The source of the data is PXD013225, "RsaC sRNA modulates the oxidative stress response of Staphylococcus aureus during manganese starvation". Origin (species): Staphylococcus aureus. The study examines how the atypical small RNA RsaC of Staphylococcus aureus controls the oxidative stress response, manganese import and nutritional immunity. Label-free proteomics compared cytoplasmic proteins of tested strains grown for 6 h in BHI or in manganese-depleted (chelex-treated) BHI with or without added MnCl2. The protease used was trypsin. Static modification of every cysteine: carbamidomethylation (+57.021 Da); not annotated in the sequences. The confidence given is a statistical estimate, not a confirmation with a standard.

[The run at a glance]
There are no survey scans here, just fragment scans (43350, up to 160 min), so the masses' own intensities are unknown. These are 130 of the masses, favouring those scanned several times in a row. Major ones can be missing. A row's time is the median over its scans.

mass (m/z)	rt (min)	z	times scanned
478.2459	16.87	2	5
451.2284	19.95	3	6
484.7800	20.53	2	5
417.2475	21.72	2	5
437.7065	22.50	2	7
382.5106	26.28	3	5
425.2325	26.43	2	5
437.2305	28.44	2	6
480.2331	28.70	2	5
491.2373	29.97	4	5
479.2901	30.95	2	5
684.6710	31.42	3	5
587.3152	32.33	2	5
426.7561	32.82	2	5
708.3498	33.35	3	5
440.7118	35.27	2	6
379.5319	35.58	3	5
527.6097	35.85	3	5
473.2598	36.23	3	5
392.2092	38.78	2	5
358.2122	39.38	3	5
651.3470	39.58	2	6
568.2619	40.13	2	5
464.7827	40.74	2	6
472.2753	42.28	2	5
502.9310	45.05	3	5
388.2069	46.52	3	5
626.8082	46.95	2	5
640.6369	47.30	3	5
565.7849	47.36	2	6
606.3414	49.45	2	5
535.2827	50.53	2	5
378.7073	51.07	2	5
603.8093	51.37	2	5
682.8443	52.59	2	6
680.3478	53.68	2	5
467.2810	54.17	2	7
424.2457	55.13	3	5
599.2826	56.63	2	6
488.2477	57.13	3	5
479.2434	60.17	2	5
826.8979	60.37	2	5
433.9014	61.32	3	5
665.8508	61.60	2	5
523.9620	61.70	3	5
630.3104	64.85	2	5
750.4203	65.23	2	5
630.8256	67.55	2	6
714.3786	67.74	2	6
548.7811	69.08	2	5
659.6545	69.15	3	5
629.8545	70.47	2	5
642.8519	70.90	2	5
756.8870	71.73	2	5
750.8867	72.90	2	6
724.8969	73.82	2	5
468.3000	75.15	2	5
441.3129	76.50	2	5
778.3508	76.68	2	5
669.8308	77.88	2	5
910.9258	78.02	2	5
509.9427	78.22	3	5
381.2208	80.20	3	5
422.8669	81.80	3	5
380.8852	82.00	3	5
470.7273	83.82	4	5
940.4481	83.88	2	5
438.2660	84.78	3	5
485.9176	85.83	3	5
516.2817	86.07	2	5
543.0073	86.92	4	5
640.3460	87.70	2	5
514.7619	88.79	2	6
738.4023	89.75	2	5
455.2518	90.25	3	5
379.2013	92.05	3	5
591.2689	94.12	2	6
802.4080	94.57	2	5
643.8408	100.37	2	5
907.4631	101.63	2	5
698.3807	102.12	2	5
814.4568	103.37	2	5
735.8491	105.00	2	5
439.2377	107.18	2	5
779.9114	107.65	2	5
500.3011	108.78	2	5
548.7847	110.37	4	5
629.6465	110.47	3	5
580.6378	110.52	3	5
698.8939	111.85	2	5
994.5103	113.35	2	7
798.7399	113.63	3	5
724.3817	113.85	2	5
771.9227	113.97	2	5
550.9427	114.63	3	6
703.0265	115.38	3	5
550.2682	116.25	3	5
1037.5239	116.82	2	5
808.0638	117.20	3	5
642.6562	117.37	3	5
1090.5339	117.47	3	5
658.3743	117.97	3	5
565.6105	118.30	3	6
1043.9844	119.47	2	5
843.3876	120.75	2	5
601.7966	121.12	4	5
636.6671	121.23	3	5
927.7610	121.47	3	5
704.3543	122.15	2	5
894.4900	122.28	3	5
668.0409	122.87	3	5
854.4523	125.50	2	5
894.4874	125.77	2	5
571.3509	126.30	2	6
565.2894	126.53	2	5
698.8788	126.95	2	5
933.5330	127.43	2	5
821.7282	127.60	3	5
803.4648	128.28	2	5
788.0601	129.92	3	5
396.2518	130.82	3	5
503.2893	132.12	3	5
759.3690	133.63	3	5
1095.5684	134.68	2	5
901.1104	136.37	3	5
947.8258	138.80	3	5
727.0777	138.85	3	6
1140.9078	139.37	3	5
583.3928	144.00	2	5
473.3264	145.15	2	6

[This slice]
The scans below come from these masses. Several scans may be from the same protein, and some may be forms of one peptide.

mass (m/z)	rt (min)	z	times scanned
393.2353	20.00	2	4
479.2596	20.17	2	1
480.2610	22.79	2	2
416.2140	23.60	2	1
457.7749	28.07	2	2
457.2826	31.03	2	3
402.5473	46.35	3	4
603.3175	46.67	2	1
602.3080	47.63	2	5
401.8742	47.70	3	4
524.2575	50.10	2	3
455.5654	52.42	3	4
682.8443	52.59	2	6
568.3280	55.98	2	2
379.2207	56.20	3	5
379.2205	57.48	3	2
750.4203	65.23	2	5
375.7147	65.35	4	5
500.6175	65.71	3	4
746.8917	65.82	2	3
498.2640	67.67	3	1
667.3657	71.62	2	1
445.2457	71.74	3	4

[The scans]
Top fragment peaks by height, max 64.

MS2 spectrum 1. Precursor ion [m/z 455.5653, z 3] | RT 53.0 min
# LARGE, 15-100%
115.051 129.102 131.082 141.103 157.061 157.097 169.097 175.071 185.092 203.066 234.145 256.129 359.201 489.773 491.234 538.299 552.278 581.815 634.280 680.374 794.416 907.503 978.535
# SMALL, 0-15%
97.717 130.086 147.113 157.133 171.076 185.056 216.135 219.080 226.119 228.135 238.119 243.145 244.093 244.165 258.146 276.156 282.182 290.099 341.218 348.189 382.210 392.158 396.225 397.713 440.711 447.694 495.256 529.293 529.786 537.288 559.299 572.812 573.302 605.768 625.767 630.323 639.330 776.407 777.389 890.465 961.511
Matches:
1. SDSPALNKGFNSK	near certain, 99%
Source protein: Small ribosomal subunit protein uS12 (rpsL, P0A0G7)
Explained peaks: [(129.102, "y(1)-H2O+"), (130.086, "y(1)-NH3+"), (141.103, "int(PA-CO)"), (147.113, "y(1)+"), (157.097, "int(SP-CO)"), (169.097, "int(PA)"), (175.071, "a(2)+"), (185.056, "b(2)-H2O+"), (185.092, "int(SP)"), (203.066, "b(2)+"), (216.135, "y(2)-H2O+"), (228.135, "int(LN)"), (234.145, "y(2)+"), (238.119, "int(SPA-H2O)"), (243.145, "int(NK)"), (256.129, "int(SPA)"), (282.182, "int(PAL)"), (290.099, "b(3)+"), (348.189, "y(3)+"), (359.201, "y(10)+++"), (396.225, "int(PALN)"), (397.713, "y(7)++"), (489.773, "y(9)++"), (495.256, "y(4)+"), (529.293, "y(10)-H2O++"), (529.786, "y(10)-NH3++"), (538.299, "y(10)++"), (552.278, "y(5)+"), (572.812, "y(11)-H2O++"), (573.302, "y(11)-NH3++"), (581.815, "y(11)++"), (630.323, "y(12)-H2O++"), (639.330, "y(12)++"), (680.374, "y(6)+"), (776.407, "y(7)-H2O+"), (777.389, "y(7)-NH3+"), (794.416, "y(7)+"), (907.503, "y(8)+"), (961.511, "y(9)-NH3+"), (978.535, "y(9)+")]

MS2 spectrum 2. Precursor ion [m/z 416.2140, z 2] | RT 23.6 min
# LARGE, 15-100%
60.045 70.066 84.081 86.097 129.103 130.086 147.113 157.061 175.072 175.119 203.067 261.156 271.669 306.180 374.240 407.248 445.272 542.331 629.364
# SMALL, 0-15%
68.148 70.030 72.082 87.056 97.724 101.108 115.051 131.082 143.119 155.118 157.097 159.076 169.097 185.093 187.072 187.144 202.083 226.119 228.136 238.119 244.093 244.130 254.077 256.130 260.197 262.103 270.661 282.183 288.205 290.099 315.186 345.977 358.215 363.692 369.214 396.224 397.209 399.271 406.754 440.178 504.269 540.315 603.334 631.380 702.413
Compared with scan 1, this peptide measures about 533.26 Da lighter. Recurring here: scan 1's b(2)+, b(3)+ and y(1)+. Shifted by that mass, divided by the ion's charge: that scan's y(7)+ to 261.156 (y(2)+ here), y(8)+ to 374.240 (y(3)+ here), y(10)++ to 271.669 (y(5)++ here), y(11)++ to 315.186 (y(6)++ here).
Matches:
1. SDSPALNK	near certain, 99%
Source protein: Small ribosomal subunit protein uS12 (rpsL, P0A0G7)
Explained peaks: [(60.045, "a(1)+"), (70.066, "imm(P)"), (84.081, "imm(K-NH3)"), (86.097, "imm(L/I)"), (87.056, "imm(N)"), (101.108, "imm(K)"), (129.103, "y(1)-H2O+"), (130.086, "y(1)-NH3+"), (147.113, "y(1)+"), (157.097, "int(SP-CO)"), (169.097, "int(PA)"), (175.072, "a(2)+"), (185.093, "int(SP)"), (203.067, "b(2)+"), (228.136, "int(LN)"), (238.119, "int(SPA-H2O)"), (244.130, "y(2)-NH3+"), (256.130, "int(SPA)"), (261.156, "y(2)+"), (262.103, "a(3)+"), (271.669, "y(5)++"), (282.183, "int(PAL)"), (290.099, "b(3)+"), (306.180, "y(6)-H2O++"), (315.186, "y(6)++"), (363.692, "y(7)-H2O++"), (369.214, "int(SPAL)"), (374.240, "y(3)+"), (396.224, "int(PALN)"), (440.178, "b(5)-H2O+"), (542.331, "y(5)+"), (629.364, "y(6)+")]

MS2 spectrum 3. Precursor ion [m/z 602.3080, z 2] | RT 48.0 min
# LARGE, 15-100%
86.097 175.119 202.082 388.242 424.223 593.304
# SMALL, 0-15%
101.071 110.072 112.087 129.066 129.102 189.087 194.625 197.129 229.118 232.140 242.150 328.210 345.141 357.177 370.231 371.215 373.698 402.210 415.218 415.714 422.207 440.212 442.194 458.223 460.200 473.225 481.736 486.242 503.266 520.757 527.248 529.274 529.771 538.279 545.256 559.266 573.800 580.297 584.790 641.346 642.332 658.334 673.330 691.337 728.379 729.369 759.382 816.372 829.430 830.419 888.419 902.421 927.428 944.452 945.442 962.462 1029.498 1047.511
Matches:
1. GALDTSGVDGRR	near certain, 99%
Source protein: Small ribosomal subunit protein uS12 (rpsL, P0A0G7)
Explained peaks: [(86.097, "imm(L/I)"), (101.071, "a(2)+"), (112.087, "imm(R-NH3)"), (129.066, "b(2)+"), (175.119, "y(1)+"), (189.087, "int(TS)"), (229.118, "int(LD)"), (242.150, "b(3)+"), (357.177, "b(4)+"), (370.231, "y(3)-H2O+"), (371.215, "y(3)-NH3+"), (373.698, "y(7)++"), (388.242, "y(3)+"), (415.218, "y(8)-H2O++"), (424.223, "y(8)++"), (440.212, "b(5)-H2O+"), (458.223, "b(5)+"), (473.225, "y(9)-NH3++"), (481.736, "y(9)++"), (486.242, "y(4)-NH3+"), (503.266, "y(4)+"), (527.248, "b(6)-H2O+"), (529.274, "y(10)-H2O++"), (529.771, "y(10)-H2O++ isotope"), (538.279, "y(10)++"), (545.256, "b(6)+"), (573.800, "y(11)++"), (593.304, "precursor-H2O++"), (641.346, "y(6)-H2O+"), (642.332, "y(6)-NH3+"), (728.379, "y(7)-H2O+"), (729.369, "y(7)-NH3+"), (816.372, "b(9)+"), (829.430, "y(8)-H2O+"), (830.419, "y(8)-NH3+"), (944.452, "y(9)-H2O+"), (945.442, "y(9)-NH3+"), (962.462, "y(9)+"), (1029.498, "b(11)+")]

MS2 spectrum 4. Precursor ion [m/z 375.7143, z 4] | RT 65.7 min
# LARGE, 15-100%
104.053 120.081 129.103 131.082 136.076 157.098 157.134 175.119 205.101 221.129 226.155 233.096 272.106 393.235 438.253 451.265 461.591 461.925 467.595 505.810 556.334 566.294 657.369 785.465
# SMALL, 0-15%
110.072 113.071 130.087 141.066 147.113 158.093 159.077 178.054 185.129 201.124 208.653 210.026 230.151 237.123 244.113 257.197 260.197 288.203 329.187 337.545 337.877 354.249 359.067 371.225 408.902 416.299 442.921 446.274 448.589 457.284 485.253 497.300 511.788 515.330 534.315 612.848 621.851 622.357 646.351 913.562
Matches:
1. VGTMTPKKPNSALR	near certain, 99%
Source protein: Small ribosomal subunit protein uS12 (rpsL, P0A0G7)
Explained peaks: [(104.053, "imm(M)"), (129.103, "a(2)+"), (131.082, "int(GT-CO)"), (141.066, "int(GT-H2O)"), (157.098, "b(2)+"), (157.134, "int(AL-CO)"), (158.093, "y(1)-NH3+"), (159.077, "int(GT)"), (175.119, "y(1)+"), (185.129, "int(AL)"), (205.101, "int(TM-CO)"), (226.155, "int(PK)"), (230.151, "a(3)+"), (233.096, "int(TM)"), (257.197, "int(KK)"), (288.203, "y(2)+"), (329.187, "y(6)++"), (337.545, "y(9)+++"), (337.877, "y(9)+++ isotope"), (354.249, "int(PKK)"), (371.225, "y(10)+++"), (393.235, "y(7)++"), (446.274, "y(4)+"), (448.589, "y(12)+++"), (457.284, "y(8)++"), (467.595, "y(13)+++"), (497.300, "y(9)-NH3++"), (505.810, "y(9)++"), (556.334, "y(10)++"), (612.848, "y(11)-H2O++"), (621.851, "y(11)++"), (622.357, "y(11)++ isotope"), (657.369, "y(6)+"), (785.465, "y(7)+"), (913.562, "y(8)+")]

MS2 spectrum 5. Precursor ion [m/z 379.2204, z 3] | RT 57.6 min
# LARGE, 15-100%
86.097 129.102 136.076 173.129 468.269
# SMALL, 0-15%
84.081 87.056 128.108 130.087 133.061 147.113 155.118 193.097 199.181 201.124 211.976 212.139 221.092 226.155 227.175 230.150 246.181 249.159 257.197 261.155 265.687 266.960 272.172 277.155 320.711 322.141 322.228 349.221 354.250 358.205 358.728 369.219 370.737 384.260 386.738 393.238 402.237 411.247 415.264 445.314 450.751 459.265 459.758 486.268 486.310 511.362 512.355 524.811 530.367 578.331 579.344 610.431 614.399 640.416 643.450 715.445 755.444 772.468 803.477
Matches:
1. SLYGTKKPKN	near certain, 99%
Source protein: Small ribosomal subunit protein uS12 (rpsL, P0A0G7)
Explained peaks: [(84.081, "imm(K-NH3)"), (86.097, "imm(L/I)"), (87.056, "imm(N)"), (133.061, "y(1)+"), (136.076, "imm(Y)"), (173.129, "a(2)+"), (193.097, "int(YG-CO)"), (201.124, "b(2)+"), (212.139, "int(TK-H2O)"), (221.092, "int(YG)"), (226.155, "int(KP)"), (230.150, "int(TK)"), (249.159, "int(LY-CO)"), (257.197, "int(KK)"), (261.155, "y(2)+"), (277.155, "int(LY)"), (322.141, "int(YGT)"), (349.221, "y(6)-H2O++"), (354.250, "int(KKP)"), (358.205, "y(3)+"), (386.738, "y(7)++"), (415.264, "int(GTKK)"), (459.265, "y(8)-H2O++"), (459.758, "y(8)-NH3++"), (468.269, "y(8)++"), (524.811, "y(9)++"), (614.399, "y(5)+"), (715.445, "y(6)+"), (755.444, "y(7)-NH3+"), (772.468, "y(7)+")]

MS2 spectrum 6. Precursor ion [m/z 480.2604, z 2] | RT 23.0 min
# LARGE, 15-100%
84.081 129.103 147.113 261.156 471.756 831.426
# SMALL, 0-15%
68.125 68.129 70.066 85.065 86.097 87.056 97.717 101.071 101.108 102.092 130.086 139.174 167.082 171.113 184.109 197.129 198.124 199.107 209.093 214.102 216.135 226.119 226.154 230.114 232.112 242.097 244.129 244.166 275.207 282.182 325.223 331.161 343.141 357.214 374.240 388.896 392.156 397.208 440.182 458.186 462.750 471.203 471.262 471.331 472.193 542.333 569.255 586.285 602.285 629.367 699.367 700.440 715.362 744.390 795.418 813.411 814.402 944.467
Relative to scan 2, this peptide measures about 128.09 Da heavier. Recurring here: that scan's y(1)+, y(2)+, y(3)+, y(5)+ and y(6)+. Moved by the same mass: that scan's b(2)+ to 331.161 (b(3)+ here).
Matches:
1. KSDSPALNK	near certain, 99%
Source protein: Small ribosomal subunit protein uS12 (rpsL, P0A0G7)
Explained peaks: [(70.066, "imm(P)"), (84.081, "imm(K-NH3)"), (86.097, "imm(L/I)"), (87.056, "imm(N)"), (101.108, "a(1)+"), (129.103, "y(1)-H2O+"), (130.086, "y(1)-NH3+"), (147.113, "y(1)+"), (198.124, "b(2)-H2O+"), (199.107, "b(2)-NH3+"), (216.135, "b(2)+"), (244.129, "y(2)-NH3+"), (261.156, "y(2)+"), (282.182, "int(PAL)"), (331.161, "b(3)+"), (357.214, "y(3)-NH3+"), (374.240, "y(3)+"), (542.333, "y(5)+"), (569.255, "b(6)-NH3+"), (586.285, "b(6)+"), (629.367, "y(6)+"), (699.367, "b(7)+"), (744.390, "y(7)+"), (813.411, "b(8)+"), (814.402, "y(8)-NH3+"), (831.426, "y(8)+")]

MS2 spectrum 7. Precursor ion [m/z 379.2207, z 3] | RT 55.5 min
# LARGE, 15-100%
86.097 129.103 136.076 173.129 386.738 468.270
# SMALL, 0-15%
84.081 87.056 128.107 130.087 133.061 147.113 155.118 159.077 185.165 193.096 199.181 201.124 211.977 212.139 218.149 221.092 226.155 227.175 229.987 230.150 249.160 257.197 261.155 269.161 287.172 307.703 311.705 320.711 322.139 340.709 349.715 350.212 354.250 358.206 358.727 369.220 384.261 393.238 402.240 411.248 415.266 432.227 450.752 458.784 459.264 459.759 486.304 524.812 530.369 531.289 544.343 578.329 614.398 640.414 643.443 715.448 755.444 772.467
The same precursor as scan 5, but 2 min earlier. Recurring here: that scan's y(2)+, y(3)+, y(5)+, y(6)+, y(7)+, y(7)++, y(8)++ and y(9)++.
Matches:
1. SLYGTKKPKN	near certain, 99%
Source protein: Small ribosomal subunit protein uS12 (rpsL, P0A0G7)
Explained peaks: [(84.081, "imm(K-NH3)"), (86.097, "imm(L/I)"), (87.056, "imm(N)"), (133.061, "y(1)+"), (136.076, "imm(Y)"), (159.077, "int(GT)"), (173.129, "a(2)+"), (193.096, "int(YG-CO)"), (201.124, "b(2)+"), (212.139, "int(TK-H2O)"), (221.092, "int(YG)"), (226.155, "int(KP)"), (230.150, "int(TK)"), (257.197, "int(KK)"), (261.155, "y(2)+"), (269.161, "int(GTK-H2O)"), (287.172, "int(GTK)"), (307.703, "y(5)++"), (322.139, "int(YGT)"), (349.715, "y(6)-NH3++"), (350.212, "y(9)+++"), (354.250, "int(KKP)"), (358.206, "y(3)+"), (386.738, "y(7)++"), (415.266, "int(GTKK)"), (459.264, "y(8)-H2O++"), (459.759, "y(8)-NH3++"), (468.270, "y(8)++"), (486.304, "y(4)+"), (524.812, "y(9)++"), (614.398, "y(5)+"), (715.448, "y(6)+"), (755.444, "y(7)-NH3+"), (772.467, "y(7)+")]

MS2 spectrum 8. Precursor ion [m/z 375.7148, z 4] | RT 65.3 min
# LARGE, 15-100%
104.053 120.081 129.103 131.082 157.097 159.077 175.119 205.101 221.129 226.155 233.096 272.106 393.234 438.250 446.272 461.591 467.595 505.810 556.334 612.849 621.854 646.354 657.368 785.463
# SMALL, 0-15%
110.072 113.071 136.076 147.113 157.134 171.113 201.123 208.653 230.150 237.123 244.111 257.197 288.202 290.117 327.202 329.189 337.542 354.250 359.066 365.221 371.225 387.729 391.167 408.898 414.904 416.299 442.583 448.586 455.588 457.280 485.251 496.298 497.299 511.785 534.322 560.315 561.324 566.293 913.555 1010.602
The same precursor as scan 4 and at about the same time. The peaks in common include scan 4's y(8)++, y(9)++, y(9)+++, y(10)++, y(10)+++, y(11)++, y(12)+++ and y(13)+++.
Matches:
1. VGTMTPKKPNSALR	near certain, 99%
Source protein: Small ribosomal subunit protein uS12 (rpsL, P0A0G7)
Explained peaks: [(104.053, "imm(M)"), (129.103, "a(2)+"), (131.082, "int(GT-CO)"), (157.097, "b(2)+"), (159.077, "int(GT)"), (175.119, "y(1)+"), (205.101, "int(TM-CO)"), (226.155, "int(PK)"), (230.150, "a(3)+"), (233.096, "int(TM)"), (257.197, "int(KK)"), (272.106, "int(GTM-H2O)"), (288.202, "y(2)+"), (290.117, "int(GTM)"), (327.202, "int(TPK)"), (329.189, "y(6)++"), (337.542, "y(9)+++"), (354.250, "int(PKK)"), (371.225, "y(10)+++"), (391.167, "int(GTMT)"), (393.234, "y(7)++"), (414.904, "y(11)+++"), (442.583, "b(13)+++"), (446.272, "y(4)+"), (448.586, "y(12)+++"), (457.280, "y(8)++"), (467.595, "y(13)+++"), (497.299, "y(9)-NH3++"), (505.810, "y(9)++"), (556.334, "y(10)++"), (560.315, "y(5)+"), (612.849, "y(11)-H2O++"), (621.854, "y(11)++"), (657.368, "y(6)+"), (785.463, "y(7)+"), (913.555, "y(8)+"), (1010.602, "y(9)+")]

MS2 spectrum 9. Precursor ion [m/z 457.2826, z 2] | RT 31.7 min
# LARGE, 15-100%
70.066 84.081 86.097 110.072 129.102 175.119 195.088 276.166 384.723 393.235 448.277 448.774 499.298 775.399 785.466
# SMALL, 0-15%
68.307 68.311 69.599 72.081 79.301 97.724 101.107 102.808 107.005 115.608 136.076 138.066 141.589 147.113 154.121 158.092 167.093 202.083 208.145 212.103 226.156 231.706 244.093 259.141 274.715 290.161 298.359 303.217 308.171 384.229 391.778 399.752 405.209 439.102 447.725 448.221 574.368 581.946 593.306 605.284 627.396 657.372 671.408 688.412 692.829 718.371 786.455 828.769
Matches:
1. KPNSALRK	near certain, 99%
Source protein: Small ribosomal subunit protein uS12 (rpsL, P0A0G7)
Explained peaks: [(70.066, "imm(P)"), (84.081, "imm(K-NH3)"), (86.097, "imm(L/I)"), (101.107, "a(1)+"), (129.102, "y(1)-H2O+"), (147.113, "y(1)+"), (208.145, "b(2)-H2O+"), (226.156, "b(2)+"), (303.217, "y(2)+"), (384.229, "b(7)++"), (384.723, "y(7)-NH3++"), (393.235, "y(7)++"), (448.277, "precursor-H2O++"), (448.774, "precursor-NH3++"), (574.368, "y(5)+"), (688.412, "y(6)+"), (785.466, "y(7)+")]
Likely also present: HGLAEETR, 2+, precursor 456.73. Ions: y(1)+ 175.119, b(2)+ 195.088, y(2)+ 276.166, b(3)+ 308.171, y(3)+ 405.209, y(6)+ 718.371, y(7)+ 775.399

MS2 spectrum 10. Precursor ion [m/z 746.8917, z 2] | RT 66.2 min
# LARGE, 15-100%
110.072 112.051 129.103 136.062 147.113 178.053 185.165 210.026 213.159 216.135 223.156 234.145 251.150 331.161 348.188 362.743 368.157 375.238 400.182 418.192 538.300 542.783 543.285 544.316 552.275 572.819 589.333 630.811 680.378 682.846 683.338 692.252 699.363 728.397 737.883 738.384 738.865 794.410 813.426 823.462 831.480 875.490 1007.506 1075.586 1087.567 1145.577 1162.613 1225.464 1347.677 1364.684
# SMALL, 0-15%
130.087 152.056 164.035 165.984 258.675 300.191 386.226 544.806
Compared with scan 1, this peptide measures about 128.09 Da heavier. Recurring here: that scan's y(1)+, y(2)+, y(3)+, y(5)+, y(6)+, y(7)+ and y(10)++. Moved by the same mass: scan 1's b(2)+ to 331.161 (b(3)+ here), b(3)+ to 418.192 (b(4)+ here).
Matches:
1. KSDSPALNKGFNSK	near certain, 99%
Source protein: Small ribosomal subunit protein uS12 (rpsL, P0A0G7)
Explained peaks: [(129.103, "y(1)-H2O+"), (130.087, "y(1)-NH3+"), (147.113, "y(1)+"), (216.135, "b(2)+"), (234.145, "y(2)+"), (331.161, "b(3)+"), (348.188, "y(3)+"), (400.182, "b(4)-H2O+"), (418.192, "b(4)+"), (538.300, "y(10)++"), (552.275, "y(5)+"), (572.819, "y(11)-H2O++"), (630.811, "y(12)-NH3++"), (680.378, "y(6)+"), (682.846, "y(13)++"), (699.363, "b(7)+"), (737.883, "precursor-H2O++"), (738.384, "precursor-NH3++"), (794.410, "y(7)+"), (813.426, "b(8)+"), (1075.586, "y(10)+"), (1145.577, "b(11)+"), (1162.613, "y(11)+"), (1347.677, "y(13)-NH3+"), (1364.684, "y(13)+")]

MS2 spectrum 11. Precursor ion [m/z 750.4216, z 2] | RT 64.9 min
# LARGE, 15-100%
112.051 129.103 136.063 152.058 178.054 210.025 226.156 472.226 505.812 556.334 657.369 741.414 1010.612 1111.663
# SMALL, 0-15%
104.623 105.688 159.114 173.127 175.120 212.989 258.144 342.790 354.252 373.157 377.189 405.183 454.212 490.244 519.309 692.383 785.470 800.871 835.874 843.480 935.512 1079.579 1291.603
The same neutral mass as scan 4, at another charge. Shared peaks include scan 4's y(1)+, y(6)+, y(7)+, y(9)++ and y(10)++.
Matches:
1. VGTMTPKKPNSALR	very likely, 90%
Source protein: Small ribosomal subunit protein uS12 (rpsL, P0A0G7)
Explained peaks: [(129.103, "a(2)+"), (175.120, "y(1)+"), (226.156, "int(PK)"), (258.144, "b(3)+"), (354.252, "int(PKK)"), (472.226, "b(5)-H2O+"), (505.812, "y(9)++"), (556.334, "y(10)++"), (657.369, "y(6)+"), (692.383, "y(13)-NH3++"), (741.414, "precursor-H2O++"), (785.470, "y(7)+"), (843.480, "b(8)+"), (1010.612, "y(9)+"), (1111.663, "y(10)+")]

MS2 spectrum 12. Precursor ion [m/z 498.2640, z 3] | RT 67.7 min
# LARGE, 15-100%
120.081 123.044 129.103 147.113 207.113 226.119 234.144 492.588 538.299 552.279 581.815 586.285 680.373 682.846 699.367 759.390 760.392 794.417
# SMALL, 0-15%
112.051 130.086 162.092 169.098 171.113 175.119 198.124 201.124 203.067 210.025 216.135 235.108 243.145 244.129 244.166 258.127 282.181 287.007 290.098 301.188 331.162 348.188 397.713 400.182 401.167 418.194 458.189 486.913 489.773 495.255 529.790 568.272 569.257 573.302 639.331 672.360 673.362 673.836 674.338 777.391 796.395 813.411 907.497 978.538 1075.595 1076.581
The same neutral mass as scan 10, at another charge. Recurring here: that scan's y(2)+, y(3)+, y(5)+, y(6)+, y(7)+, y(10)+, y(10)++ and y(13)++.
Matches:
1. KSDSPALNKGFNSK	near certain, 99%
Source protein: Small ribosomal subunit protein uS12 (rpsL, P0A0G7)
Explained peaks: [(120.081, "imm(F)"), (129.103, "y(1)-H2O+"), (130.086, "y(1)-NH3+"), (147.113, "y(1)+"), (169.098, "int(PA)"), (198.124, "b(2)-H2O+"), (203.067, "int(SD)"), (216.135, "b(2)+"), (234.144, "y(2)+"), (243.145, "int(NK)"), (258.127, "b(5)++"), (282.181, "int(PAL)"), (290.098, "int(SDS)"), (331.162, "b(3)+"), (348.188, "y(3)+"), (397.713, "y(7)++"), (400.182, "b(4)-H2O+"), (401.167, "b(4)-NH3+"), (418.194, "b(4)+"), (489.773, "y(9)++"), (492.588, "precursor-NH3+++"), (495.255, "y(4)+"), (529.790, "y(10)-NH3++"), (538.299, "y(10)++"), (552.279, "y(5)+"), (568.272, "b(6)-H2O+"), (569.257, "b(6)-NH3+"), (573.302, "b(11)++"), (581.815, "y(11)++"), (586.285, "b(6)+"), (639.331, "y(12)++"), (673.836, "b(13)++"), (674.338, "y(13)-NH3++"), (680.373, "y(6)+"), (682.846, "y(13)++"), (699.367, "b(7)+"), (777.391, "y(7)-NH3+"), (794.417, "y(7)+"), (813.411, "b(8)+"), (907.497, "y(8)+"), (978.538, "y(9)+"), (1075.595, "y(10)+")]

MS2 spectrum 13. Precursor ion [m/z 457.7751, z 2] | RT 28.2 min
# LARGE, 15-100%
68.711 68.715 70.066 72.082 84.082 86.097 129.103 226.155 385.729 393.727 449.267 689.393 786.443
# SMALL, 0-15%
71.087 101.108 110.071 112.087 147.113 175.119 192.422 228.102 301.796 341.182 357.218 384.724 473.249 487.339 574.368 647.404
Against scan 9, the neutral mass is about 0.99 Da heavier. Recurring here: scan 9's b(2)+, y(1)+ and y(5)+. Shifted by that mass, divided by the ion's charge: that scan's b(7)++ to 384.724, y(6)+ to 689.393, y(7)+ to 786.443, y(7)++ to 393.727.
Matches:
1. KPN[+0.9840]SALRK	near certain, 99%
Source protein: Small ribosomal subunit protein uS12 (rpsL, P0A0G7)
Explained peaks: [(70.066, "imm(P)"), (84.082, "imm(K-NH3)"), (86.097, "imm(L/I)"), (101.108, "a(1)+"), (112.087, "imm(R-NH3)"), (129.103, "y(1)-H2O+"), (147.113, "y(1)+"), (226.155, "b(2)+"), (341.182, "b(3)+"), (384.724, "b(7)++"), (393.727, "y(7)++"), (449.267, "precursor-NH3++"), (487.339, "y(4)+"), (574.368, "y(5)+"), (689.393, "y(6)+"), (786.443, "y(7)+")]

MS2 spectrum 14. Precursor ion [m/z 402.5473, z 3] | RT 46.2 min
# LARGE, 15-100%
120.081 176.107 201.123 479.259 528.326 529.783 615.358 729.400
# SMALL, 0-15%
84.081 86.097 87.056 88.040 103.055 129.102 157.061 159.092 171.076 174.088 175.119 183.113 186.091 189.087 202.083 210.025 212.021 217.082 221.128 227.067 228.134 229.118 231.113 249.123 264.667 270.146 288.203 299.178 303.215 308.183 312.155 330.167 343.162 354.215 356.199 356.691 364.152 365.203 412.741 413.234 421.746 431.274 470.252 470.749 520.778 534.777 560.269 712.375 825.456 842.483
Matches:
1. FTDLNSPQKR	near certain, 99%
Source protein: Small ribosomal subunit protein uS12 (rpsL, P0A0G7)
Explained peaks: [(84.081, "imm(K-NH3)"), (86.097, "imm(L/I)"), (87.056, "imm(N)"), (88.040, "imm(D)"), (120.081, "imm(F)"), (174.088, "int(NS-CO)"), (175.119, "y(1)+"), (189.087, "int(TD-CO)"), (201.123, "int(DL-CO)"), (202.083, "int(NS)"), (217.082, "int(TD)"), (221.128, "a(2)+"), (228.134, "int(LN)"), (229.118, "int(DL)"), (231.113, "b(2)-H2O+"), (249.123, "b(2)+"), (264.667, "y(4)++"), (299.178, "y(5)-H2O++"), (303.215, "y(2)+"), (308.183, "y(5)++"), (312.155, "int(TDL-H2O)"), (330.167, "int(TDL)"), (343.162, "int(DLN)"), (354.215, "int(PQK)"), (356.199, "y(6)-H2O++"), (356.691, "y(6)-NH3++"), (364.152, "b(3)+"), (365.203, "y(6)++"), (412.741, "y(7)-H2O++"), (413.234, "y(7)-NH3++"), (421.746, "y(7)++"), (431.274, "y(3)+"), (470.252, "y(8)-H2O++"), (470.749, "y(8)-NH3++"), (479.259, "y(8)++"), (520.778, "y(9)-H2O++"), (528.326, "y(4)+"), (529.783, "y(9)++"), (615.358, "y(5)+"), (712.375, "y(6)-NH3+"), (729.400, "y(6)+"), (825.456, "y(7)-NH3+"), (842.483, "y(7)+")]

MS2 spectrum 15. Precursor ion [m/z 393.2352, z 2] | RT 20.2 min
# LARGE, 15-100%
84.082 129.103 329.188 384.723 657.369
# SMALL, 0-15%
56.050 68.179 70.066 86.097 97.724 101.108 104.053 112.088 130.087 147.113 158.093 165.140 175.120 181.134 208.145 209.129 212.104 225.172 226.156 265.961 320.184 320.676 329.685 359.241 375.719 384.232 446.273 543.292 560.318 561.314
Relative to scan 9, this peptide measures about 128.09 Da lighter. Shared peaks include that scan's b(2)+. Moved by the same mass, divided by the ion's charge: scan 9's y(2)+ to 175.120 (y(1)+ here), y(5)+ to 446.273 (y(4)+ here), y(6)+ to 560.318 (y(5)+ here), y(7)+ to 657.369 (y(6)+ here), y(7)++ to 329.188 (y(6)++ here).
Matches:
1. KPNSALR	near certain, 99%
Source protein: Small ribosomal subunit protein uS12 (rpsL, P0A0G7)
Explained peaks: [(70.066, "imm(P)"), (84.082, "imm(K-NH3)"), (86.097, "imm(L/I)"), (101.108, "a(1)+"), (112.088, "imm(R-NH3)"), (158.093, "y(1)-NH3+"), (175.120, "y(1)+"), (208.145, "b(2)-H2O+"), (209.129, "b(2)-NH3+"), (212.104, "int(PN)"), (226.156, "b(2)+"), (320.184, "y(6)-H2O++"), (320.676, "y(6)-NH3++"), (329.188, "y(6)++"), (359.241, "y(3)+"), (384.232, "precursor-H2O++"), (384.723, "precursor-NH3++"), (446.273, "y(4)+"), (543.292, "y(5)-NH3+"), (560.318, "y(5)+"), (657.369, "y(6)+")]

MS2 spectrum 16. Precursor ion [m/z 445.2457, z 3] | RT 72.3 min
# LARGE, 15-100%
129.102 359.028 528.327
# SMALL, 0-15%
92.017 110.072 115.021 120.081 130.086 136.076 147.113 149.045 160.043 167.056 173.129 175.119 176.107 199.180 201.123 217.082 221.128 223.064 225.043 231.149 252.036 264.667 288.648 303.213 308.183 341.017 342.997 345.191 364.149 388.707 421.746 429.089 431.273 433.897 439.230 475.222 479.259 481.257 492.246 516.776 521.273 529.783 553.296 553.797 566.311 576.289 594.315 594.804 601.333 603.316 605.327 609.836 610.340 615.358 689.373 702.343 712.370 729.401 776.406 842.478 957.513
Relative to scan 14, this peptide measures about 128.10 Da heavier. The peaks in common include that scan's y(4)++, y(5)+, y(5)++, y(6)+, y(7)+, y(7)++, y(8)++ and y(9)++. Shifted by that mass: scan 14's b(3)+ to 492.246 (b(4)+ here).
Matches:
1. KFTDLNSPQKR	near certain, 99%
Source protein: Small ribosomal subunit protein uS12 (rpsL, P0A0G7)
Explained peaks: [(120.081, "imm(F)"), (175.119, "y(1)+"), (264.667, "y(4)++"), (303.213, "y(2)+"), (308.183, "y(5)++"), (364.149, "int(FTD)"), (421.746, "y(7)++"), (431.273, "y(3)+"), (475.222, "b(4)-NH3+"), (479.259, "y(8)++"), (492.246, "b(4)+"), (521.273, "y(9)-NH3++"), (528.327, "y(4)+"), (529.783, "y(9)++"), (594.315, "y(10)-H2O++"), (594.804, "y(10)-NH3++"), (603.316, "y(10)++"), (605.327, "b(5)+"), (615.358, "y(5)+"), (702.343, "b(6)-NH3+"), (712.370, "y(6)-NH3+"), (729.401, "y(6)+"), (842.478, "y(7)+"), (957.513, "y(8)+")]

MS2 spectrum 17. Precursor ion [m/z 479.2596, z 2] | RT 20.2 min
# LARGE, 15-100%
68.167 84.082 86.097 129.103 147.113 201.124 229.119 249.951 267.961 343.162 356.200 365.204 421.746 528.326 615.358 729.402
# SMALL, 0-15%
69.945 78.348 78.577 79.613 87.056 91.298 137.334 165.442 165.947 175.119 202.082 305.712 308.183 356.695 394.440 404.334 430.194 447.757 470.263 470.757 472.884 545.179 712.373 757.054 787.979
Against scan 14, this peptide measures about 248.12 Da lighter. The peaks in common include scan 14's y(1)+, y(4)+, y(5)+, y(5)++, y(6)+, y(6)++ and y(7)++.
Matches:
1. DLNSPQKR	near certain, 98%
Source protein: Small ribosomal subunit protein uS12 (rpsL, P0A0G7)
Explained peaks: [(84.082, "imm(K-NH3)"), (86.097, "imm(L/I)"), (87.056, "imm(N)"), (175.119, "y(1)+"), (201.124, "a(2)+"), (202.082, "int(NS)"), (229.119, "b(2)+"), (308.183, "y(5)++"), (343.162, "b(3)+"), (356.200, "y(6)-H2O++"), (356.695, "y(6)-NH3++"), (365.204, "y(6)++"), (421.746, "y(7)++"), (430.194, "b(4)+"), (528.326, "y(4)+"), (615.358, "y(5)+"), (712.373, "y(6)-NH3+"), (729.402, "y(6)+")]

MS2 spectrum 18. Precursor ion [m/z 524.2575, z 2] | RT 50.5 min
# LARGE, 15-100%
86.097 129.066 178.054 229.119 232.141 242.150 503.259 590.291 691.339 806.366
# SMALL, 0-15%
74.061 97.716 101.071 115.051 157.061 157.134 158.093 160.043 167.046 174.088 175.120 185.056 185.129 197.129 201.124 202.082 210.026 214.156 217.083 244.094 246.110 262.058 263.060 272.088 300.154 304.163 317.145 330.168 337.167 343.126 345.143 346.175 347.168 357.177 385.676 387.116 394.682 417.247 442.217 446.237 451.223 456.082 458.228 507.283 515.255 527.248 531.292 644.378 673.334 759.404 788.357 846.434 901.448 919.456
Against scan 3, this peptide measures about 156.10 Da lighter. Shared peaks include that scan's b(2)+, b(3)+, b(4)+, b(5)+ and y(1)+. Shifted by that mass, divided by the ion's charge: that scan's y(3)+ to 232.141 (y(2)+ here), y(4)+ to 347.168 (y(3)+ here), y(8)++ to 346.175 (y(7)++ here), y(9)+ to 806.366 (y(8)+ here).
Matches:
1. GALDTSGVDGR	near certain, 99%
Source protein: Small ribosomal subunit protein uS12 (rpsL, P0A0G7)
Explained peaks: [(74.061, "imm(T)"), (86.097, "imm(L/I)"), (101.071, "a(2)+"), (129.066, "b(2)+"), (157.134, "int(AL-CO)"), (158.093, "y(1)-NH3+"), (175.120, "y(1)+"), (185.129, "int(AL)"), (201.124, "int(LD-CO)"), (214.156, "a(3)+"), (217.083, "int(DT)"), (229.119, "int(LD)"), (232.141, "y(2)+"), (242.150, "b(3)+"), (246.110, "int(TSG)"), (300.154, "int(ALD)"), (330.168, "int(LDT)"), (337.167, "y(7)-H2O++"), (346.175, "y(7)++"), (347.168, "y(3)+"), (357.177, "b(4)+"), (394.682, "y(8)-H2O++"), (446.237, "y(4)+"), (451.223, "y(9)-H2O++"), (458.228, "b(5)+"), (503.259, "y(5)+"), (515.255, "precursor-H2O++"), (527.248, "b(6)-H2O+"), (590.291, "y(6)+"), (673.334, "y(7)-H2O+"), (691.339, "y(7)+"), (788.357, "y(8)-H2O+"), (806.366, "y(8)+"), (901.448, "y(9)-H2O+"), (919.456, "y(9)+")]

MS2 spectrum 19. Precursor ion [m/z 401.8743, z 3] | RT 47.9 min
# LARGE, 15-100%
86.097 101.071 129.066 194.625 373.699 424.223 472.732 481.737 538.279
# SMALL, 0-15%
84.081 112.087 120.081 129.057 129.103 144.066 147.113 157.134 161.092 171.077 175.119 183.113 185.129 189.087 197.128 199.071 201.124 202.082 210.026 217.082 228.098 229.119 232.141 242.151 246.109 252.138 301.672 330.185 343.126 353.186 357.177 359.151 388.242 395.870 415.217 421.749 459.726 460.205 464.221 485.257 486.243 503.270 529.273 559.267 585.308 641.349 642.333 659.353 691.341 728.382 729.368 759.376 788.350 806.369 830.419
Same neutral mass as scan 3, in a different charge state and at about the same time. The peaks in common include scan 3's b(4)+, y(1)+, y(3)+, y(4)+, y(7)++, y(8)++, y(9)++ and y(10)++.
Matches:
1. GALDTSGVDGRR	near certain, 99%
Source protein: Small ribosomal subunit protein uS12 (rpsL, P0A0G7)
Explained peaks: [(86.097, "imm(L/I)"), (101.071, "a(2)+"), (112.087, "imm(R-NH3)"), (129.066, "b(2)+"), (157.134, "int(AL-CO)"), (161.092, "int(TS-CO)"), (171.077, "int(TS-H2O)"), (175.119, "y(1)+"), (185.129, "int(AL)"), (189.087, "int(TS)"), (194.625, "y(3)++"), (199.071, "int(DT-H2O)"), (201.124, "int(LD-CO)"), (217.082, "int(DT)"), (228.098, "int(TSG-H2O)"), (229.119, "int(LD)"), (242.151, "b(3)+"), (246.109, "int(TSG)"), (252.138, "y(4)++"), (301.672, "y(5)++"), (330.185, "y(6)++"), (357.177, "b(4)+"), (373.699, "y(7)++"), (388.242, "y(3)+"), (395.870, "precursor-H2O+++"), (415.217, "y(8)-H2O++"), (424.223, "y(8)++"), (472.732, "y(9)-H2O++"), (481.737, "y(9)++"), (485.257, "y(4)-H2O+"), (486.243, "y(4)-NH3+"), (503.270, "y(4)+"), (529.273, "y(10)-H2O++"), (538.279, "y(10)++"), (585.308, "y(5)-NH3+"), (641.349, "y(6)-H2O+"), (642.333, "y(6)-NH3+"), (659.353, "y(6)+"), (728.382, "y(7)-H2O+"), (729.368, "y(7)-NH3+"), (830.419, "y(8)-NH3+")]

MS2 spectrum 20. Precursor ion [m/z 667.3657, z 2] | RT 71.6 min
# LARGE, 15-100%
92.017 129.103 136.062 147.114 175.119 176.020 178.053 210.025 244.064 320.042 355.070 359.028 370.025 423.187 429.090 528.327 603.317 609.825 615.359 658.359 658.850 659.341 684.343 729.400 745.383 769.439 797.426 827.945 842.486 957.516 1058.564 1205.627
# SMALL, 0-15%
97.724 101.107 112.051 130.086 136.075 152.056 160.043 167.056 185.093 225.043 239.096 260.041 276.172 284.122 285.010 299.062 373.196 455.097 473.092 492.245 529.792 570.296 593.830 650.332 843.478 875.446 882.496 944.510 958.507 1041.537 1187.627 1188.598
The same neutral mass as scan 16, in a different charge state. Shared peaks include scan 16's y(1)+, y(4)+, y(5)+, y(6)+, y(7)+, y(8)+, y(9)++ and y(10)++.
Matches:
1. KFTDLNSPQKR	near certain, 99%
Source protein: Small ribosomal subunit protein uS12 (rpsL, P0A0G7)
Explained peaks: [(101.107, "a(1)+"), (175.119, "y(1)+"), (276.172, "b(2)+"), (492.245, "b(4)+"), (528.327, "y(4)+"), (529.792, "y(9)++"), (603.317, "y(10)++"), (615.359, "y(5)+"), (658.359, "precursor-H2O++"), (658.850, "precursor-NH3++"), (729.400, "y(6)+"), (842.486, "y(7)+"), (957.516, "y(8)+"), (1041.537, "y(9)-NH3+"), (1058.564, "y(9)+"), (1187.627, "y(10)-H2O+"), (1188.598, "y(10)-NH3+"), (1205.627, "y(10)+")]

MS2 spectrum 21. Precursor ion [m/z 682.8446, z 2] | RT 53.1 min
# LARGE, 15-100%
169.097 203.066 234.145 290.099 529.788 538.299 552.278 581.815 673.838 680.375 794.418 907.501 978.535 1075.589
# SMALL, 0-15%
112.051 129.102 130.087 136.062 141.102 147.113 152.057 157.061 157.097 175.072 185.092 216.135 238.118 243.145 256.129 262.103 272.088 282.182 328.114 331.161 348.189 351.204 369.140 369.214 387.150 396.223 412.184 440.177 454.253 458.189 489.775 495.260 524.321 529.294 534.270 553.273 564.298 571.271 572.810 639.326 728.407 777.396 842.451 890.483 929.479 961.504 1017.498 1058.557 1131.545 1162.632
Same neutral mass as scan 1, at another charge and at about the same time. Shared peaks include scan 1's y(6)+, y(7)+, y(8)+, y(9)+, y(9)++, y(10)++, y(11)++ and y(12)++.
Matches:
1. SDSPALNKGFNSK	near certain, 99%
Source protein: Small ribosomal subunit protein uS12 (rpsL, P0A0G7)
Explained peaks: [(129.102, "y(1)-H2O+"), (130.087, "y(1)-NH3+"), (141.102, "int(PA-CO)"), (147.113, "y(1)+"), (157.097, "int(SP-CO)"), (169.097, "int(PA)"), (175.072, "a(2)+"), (185.092, "int(SP)"), (203.066, "b(2)+"), (216.135, "y(2)-H2O+"), (234.145, "y(2)+"), (238.118, "int(SPA-H2O)"), (243.145, "int(NK)"), (256.129, "int(SPA)"), (262.103, "a(3)+"), (272.088, "b(3)-H2O+"), (282.182, "int(PAL)"), (290.099, "b(3)+"), (331.161, "y(3)-NH3+"), (348.189, "y(3)+"), (369.140, "b(4)-H2O+"), (369.214, "int(SPAL)"), (387.150, "b(4)+"), (396.223, "int(PALN)"), (440.177, "b(5)-H2O+"), (454.253, "y(8)++"), (458.189, "b(5)+"), (489.775, "y(9)++"), (495.260, "y(4)+"), (524.321, "int(PALNK)"), (529.294, "y(10)-H2O++"), (529.788, "y(10)-NH3++"), (534.270, "y(5)-H2O+"), (538.299, "y(10)++"), (552.278, "y(5)+"), (571.271, "b(6)+"), (572.810, "y(11)-H2O++"), (581.815, "y(11)++"), (639.326, "y(12)++"), (673.838, "precursor-H2O++"), (680.375, "y(6)+"), (777.396, "y(7)-NH3+"), (794.418, "y(7)+"), (890.483, "y(8)-NH3+"), (907.501, "y(8)+"), (961.504, "y(9)-NH3+"), (978.535, "y(9)+"), (1017.498, "b(10)+"), (1058.557, "y(10)-NH3+"), (1075.589, "y(10)+"), (1131.545, "b(11)+"), (1162.632, "y(11)+")]

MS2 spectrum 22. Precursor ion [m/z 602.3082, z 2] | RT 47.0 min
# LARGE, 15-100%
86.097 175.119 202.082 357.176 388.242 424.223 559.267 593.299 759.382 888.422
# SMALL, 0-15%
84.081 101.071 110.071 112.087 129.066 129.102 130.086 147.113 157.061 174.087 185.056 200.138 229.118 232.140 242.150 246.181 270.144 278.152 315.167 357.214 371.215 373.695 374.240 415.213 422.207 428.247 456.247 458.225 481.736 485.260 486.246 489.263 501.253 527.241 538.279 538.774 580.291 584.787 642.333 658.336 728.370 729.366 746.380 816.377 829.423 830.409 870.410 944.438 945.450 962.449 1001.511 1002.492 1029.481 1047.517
Same precursor as scan 3. The peaks in common include scan 3's b(5)+, b(9)+, y(1)+, y(3)+, y(7)++, y(8)++, y(9)++ and y(10)++.
Matches:
1. GALDTSGVDGRR	near certain, 99%
Source protein: Small ribosomal subunit protein uS12 (rpsL, P0A0G7)
Explained peaks: [(86.097, "imm(L/I)"), (101.071, "a(2)+"), (112.087, "imm(R-NH3)"), (129.066, "b(2)+"), (175.119, "y(1)+"), (229.118, "int(LD)"), (242.150, "b(3)+"), (357.176, "b(4)+"), (371.215, "y(3)-NH3+"), (373.695, "y(7)++"), (388.242, "y(3)+"), (415.213, "y(8)-H2O++"), (424.223, "y(8)++"), (458.225, "b(5)+"), (481.736, "y(9)++"), (485.260, "y(4)-H2O+"), (486.246, "y(4)-NH3+"), (527.241, "b(6)-H2O+"), (538.279, "y(10)++"), (593.299, "precursor-H2O++"), (642.333, "y(6)-NH3+"), (728.370, "y(7)-H2O+"), (729.366, "y(7)-NH3+"), (746.380, "y(7)+"), (816.377, "b(9)+"), (829.423, "y(8)-H2O+"), (830.409, "y(8)-NH3+"), (945.450, "y(9)-NH3+")]
Likely also present: SNIETVHGSMK, 2+, precursor 601.80. Ions: y(1)+ 147.113, b(2)+ 202.082, y(2)+ 278.152, b(3)+ 315.167, y(4)+ 422.207, y(5)+ 559.267, y(6)+ 658.336, y(7)+ 759.382, y(8)+ 888.422, y(9)+ 1001.511

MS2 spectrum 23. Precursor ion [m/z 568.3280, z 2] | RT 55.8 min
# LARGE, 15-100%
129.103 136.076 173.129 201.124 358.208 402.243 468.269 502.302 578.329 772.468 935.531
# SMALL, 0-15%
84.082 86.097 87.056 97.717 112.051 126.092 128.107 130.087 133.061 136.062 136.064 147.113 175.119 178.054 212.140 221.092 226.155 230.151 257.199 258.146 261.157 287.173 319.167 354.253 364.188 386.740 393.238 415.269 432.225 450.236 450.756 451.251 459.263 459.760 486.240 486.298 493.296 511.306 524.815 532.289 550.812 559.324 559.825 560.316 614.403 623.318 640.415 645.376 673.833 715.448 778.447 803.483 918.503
The same neutral mass as scan 7, at another charge and at about the same time. The peaks in common include scan 7's y(3)+, y(4)+, y(5)+, y(6)+, y(7)+, y(7)++, y(8)++ and y(9)++.
Matches:
1. SLYGTKKPKN	near certain, 99%
Source protein: Small ribosomal subunit protein uS12 (rpsL, P0A0G7)
Explained peaks: [(84.082, "imm(K-NH3)"), (86.097, "imm(L/I)"), (87.056, "imm(N)"), (133.061, "y(1)+"), (136.076, "imm(Y)"), (173.129, "a(2)+"), (201.124, "b(2)+"), (212.140, "int(TK-H2O)"), (221.092, "int(YG)"), (226.155, "int(KP)"), (230.151, "int(TK)"), (257.199, "int(KK)"), (261.157, "y(2)+"), (287.173, "int(GTK)"), (354.253, "int(KKP)"), (358.208, "y(3)+"), (364.188, "b(3)+"), (386.740, "y(7)++"), (415.269, "int(GTKK)"), (450.236, "int(YGTK)"), (459.263, "y(8)-H2O++"), (459.760, "y(8)-NH3++"), (468.269, "y(8)++"), (486.298, "y(4)+"), (493.296, "b(9)-H2O++"), (502.302, "b(9)++"), (524.815, "y(9)++"), (559.324, "precursor-H2O++"), (559.825, "precursor-H2O++ isotope"), (614.403, "y(5)+"), (715.448, "y(6)+"), (772.468, "y(7)+"), (778.447, "b(7)+"), (918.503, "y(8)-NH3+"), (935.531, "y(8)+")]

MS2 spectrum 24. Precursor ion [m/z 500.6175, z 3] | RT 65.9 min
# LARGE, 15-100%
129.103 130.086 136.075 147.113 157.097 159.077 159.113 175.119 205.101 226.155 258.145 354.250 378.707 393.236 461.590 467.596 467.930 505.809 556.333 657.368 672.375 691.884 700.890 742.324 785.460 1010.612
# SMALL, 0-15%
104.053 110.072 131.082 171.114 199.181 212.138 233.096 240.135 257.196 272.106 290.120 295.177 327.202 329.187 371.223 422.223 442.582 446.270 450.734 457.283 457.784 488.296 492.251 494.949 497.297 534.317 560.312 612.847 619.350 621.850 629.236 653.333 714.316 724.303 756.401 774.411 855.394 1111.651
Same neutral mass as scan 8, in a different charge state. The peaks in common include that scan's y(7)+, y(7)++, y(8)++, y(9)+, y(9)++, y(10)++, y(11)++ and y(13)+++.
Matches:
1. VGTMTPKKPNSALR	near certain, 99%
Source protein: Small ribosomal subunit protein uS12 (rpsL, P0A0G7)
Explained peaks: [(104.053, "imm(M)"), (129.103, "a(2)+"), (131.082, "int(GT-CO)"), (157.097, "b(2)+"), (159.077, "int(GT)"), (175.119, "y(1)+"), (205.101, "int(TM-CO)"), (226.155, "int(PK)"), (233.096, "int(TM)"), (240.135, "b(3)-H2O+"), (257.196, "int(KK)"), (258.145, "b(3)+"), (327.202, "int(TPK)"), (329.187, "y(6)++"), (354.250, "int(PKK)"), (393.236, "y(7)++"), (446.270, "y(4)+"), (457.283, "y(8)++"), (457.784, "y(8)++ isotope"), (467.596, "y(13)+++"), (467.930, "y(13)+++ isotope"), (497.297, "y(9)-NH3++"), (505.809, "y(9)++"), (556.333, "y(10)++"), (560.312, "y(5)+"), (612.847, "y(11)-H2O++"), (621.850, "y(11)++"), (657.368, "y(6)+"), (672.375, "y(12)++"), (691.884, "y(13)-H2O++"), (700.890, "y(13)++"), (785.460, "y(7)+"), (1010.612, "y(9)+"), (1111.651, "y(10)+")]

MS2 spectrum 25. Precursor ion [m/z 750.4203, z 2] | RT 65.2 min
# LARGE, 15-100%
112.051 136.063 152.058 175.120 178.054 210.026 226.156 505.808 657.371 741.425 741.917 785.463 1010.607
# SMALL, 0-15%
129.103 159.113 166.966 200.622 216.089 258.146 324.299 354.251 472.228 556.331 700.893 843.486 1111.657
Same neutral mass as scan 4, in a different charge state and at about the same time. Recurring here: that scan's y(1)+, y(6)+, y(7)+, y(9)++ and y(10)++.
Matches:
1. VGTMTPKKPNSALR	near certain, 99%
Source protein: Small ribosomal subunit protein uS12 (rpsL, P0A0G7)
Explained peaks: [(129.103, "a(2)+"), (175.120, "y(1)+"), (226.156, "int(PK)"), (258.146, "b(3)+"), (354.251, "int(PKK)"), (472.228, "b(5)-H2O+"), (505.808, "y(9)++"), (556.331, "y(10)++"), (657.371, "y(6)+"), (700.893, "y(13)++"), (741.425, "precursor-H2O++"), (741.917, "precursor-NH3++"), (785.463, "y(7)+"), (843.486, "b(8)+"), (1010.607, "y(9)+"), (1111.657, "y(10)+")]

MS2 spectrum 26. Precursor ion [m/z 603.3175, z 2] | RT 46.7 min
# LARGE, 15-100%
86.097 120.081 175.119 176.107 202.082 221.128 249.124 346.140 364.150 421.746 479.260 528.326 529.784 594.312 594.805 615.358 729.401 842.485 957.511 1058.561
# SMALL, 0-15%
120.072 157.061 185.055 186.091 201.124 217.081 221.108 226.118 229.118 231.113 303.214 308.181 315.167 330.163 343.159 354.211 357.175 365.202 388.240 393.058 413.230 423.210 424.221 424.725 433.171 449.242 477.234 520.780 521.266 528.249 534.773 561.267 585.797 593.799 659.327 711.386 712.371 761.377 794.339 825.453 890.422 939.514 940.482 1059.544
The same neutral mass as scan 14, at another charge and at about the same time. The peaks in common include scan 14's y(5)+, y(5)++, y(6)+, y(6)++, y(7)+, y(7)++, y(8)++ and y(9)++.
Matches:
1. FTDLNSPQKR	near certain, 99%
Source protein: Small ribosomal subunit protein uS12 (rpsL, P0A0G7)
Explained peaks: [(86.097, "imm(L/I)"), (120.081, "imm(F)"), (175.119, "y(1)+"), (201.124, "int(DL-CO)"), (202.082, "int(NS)"), (217.081, "int(TD)"), (221.128, "a(2)+"), (226.118, "int(PQ)"), (229.118, "int(DL)"), (231.113, "b(2)-H2O+"), (249.124, "b(2)+"), (303.214, "y(2)+"), (308.181, "y(5)++"), (315.167, "int(LNS)"), (330.163, "int(TDL)"), (343.159, "int(DLN)"), (346.140, "b(3)-H2O+"), (354.211, "int(PQK)"), (364.150, "b(3)+"), (365.202, "y(6)++"), (413.230, "y(7)-NH3++"), (421.746, "y(7)++"), (449.242, "a(4)+"), (477.234, "b(4)+"), (479.260, "y(8)++"), (520.780, "y(9)-H2O++"), (521.266, "y(9)-NH3++"), (528.326, "y(4)+"), (529.784, "y(9)++"), (594.312, "precursor-H2O++"), (594.805, "precursor-NH3++"), (615.358, "y(5)+"), (711.386, "y(6)-H2O+"), (712.371, "y(6)-NH3+"), (729.401, "y(6)+"), (825.453, "y(7)-NH3+"), (842.485, "y(7)+"), (940.482, "y(8)-NH3+"), (957.511, "y(8)+"), (1058.561, "y(9)+")]

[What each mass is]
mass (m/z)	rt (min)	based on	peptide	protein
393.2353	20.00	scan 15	KPNSALR	rpsL
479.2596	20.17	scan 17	DLNSPQKR	rpsL
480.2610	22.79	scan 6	KSDSPALNK	rpsL
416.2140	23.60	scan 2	SDSPALNK	rpsL
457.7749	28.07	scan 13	KPN[+0.9840]SALRK	rpsL
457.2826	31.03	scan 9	KPNSALRK	rpsL
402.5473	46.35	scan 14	FTDLNSPQKR	rpsL
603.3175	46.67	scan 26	FTDLNSPQKR	rpsL
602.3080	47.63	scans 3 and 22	GALDTSGVDGRR	rpsL
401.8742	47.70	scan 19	GALDTSGVDGRR	rpsL
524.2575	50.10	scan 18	GALDTSGVDGR	rpsL
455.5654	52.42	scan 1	SDSPALNKGFNSK	rpsL
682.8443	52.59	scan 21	SDSPALNKGFNSK	rpsL
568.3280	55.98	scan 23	SLYGTKKPKN	rpsL
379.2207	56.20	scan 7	SLYGTKKPKN	rpsL
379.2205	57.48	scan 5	SLYGTKKPKN	rpsL
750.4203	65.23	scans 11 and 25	VGTMTPKKPNSALR	rpsL
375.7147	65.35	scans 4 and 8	VGTMTPKKPNSALR	rpsL
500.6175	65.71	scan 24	VGTMTPKKPNSALR	rpsL
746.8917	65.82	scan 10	KSDSPALNKGFNSK	rpsL
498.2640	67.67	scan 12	KSDSPALNKGFNSK	rpsL
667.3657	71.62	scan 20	KFTDLNSPQKR	rpsL
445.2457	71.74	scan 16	KFTDLNSPQKR	rpsL

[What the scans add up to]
- Scans 1, 2, 3, 4, 5, 6, 7, 8, 9, 10, 11, 12, 13, 14, 15, 16, 17, 18, 19, 20, 21, 22, 23, 24, 25 and 26: 13 peptides of Small ribosomal subunit protein uS12 (rpsL, P0A0G7). These scans cover residues 18-31, 34-44, 50-64, 113-124 and 128-137 of its 137 residues.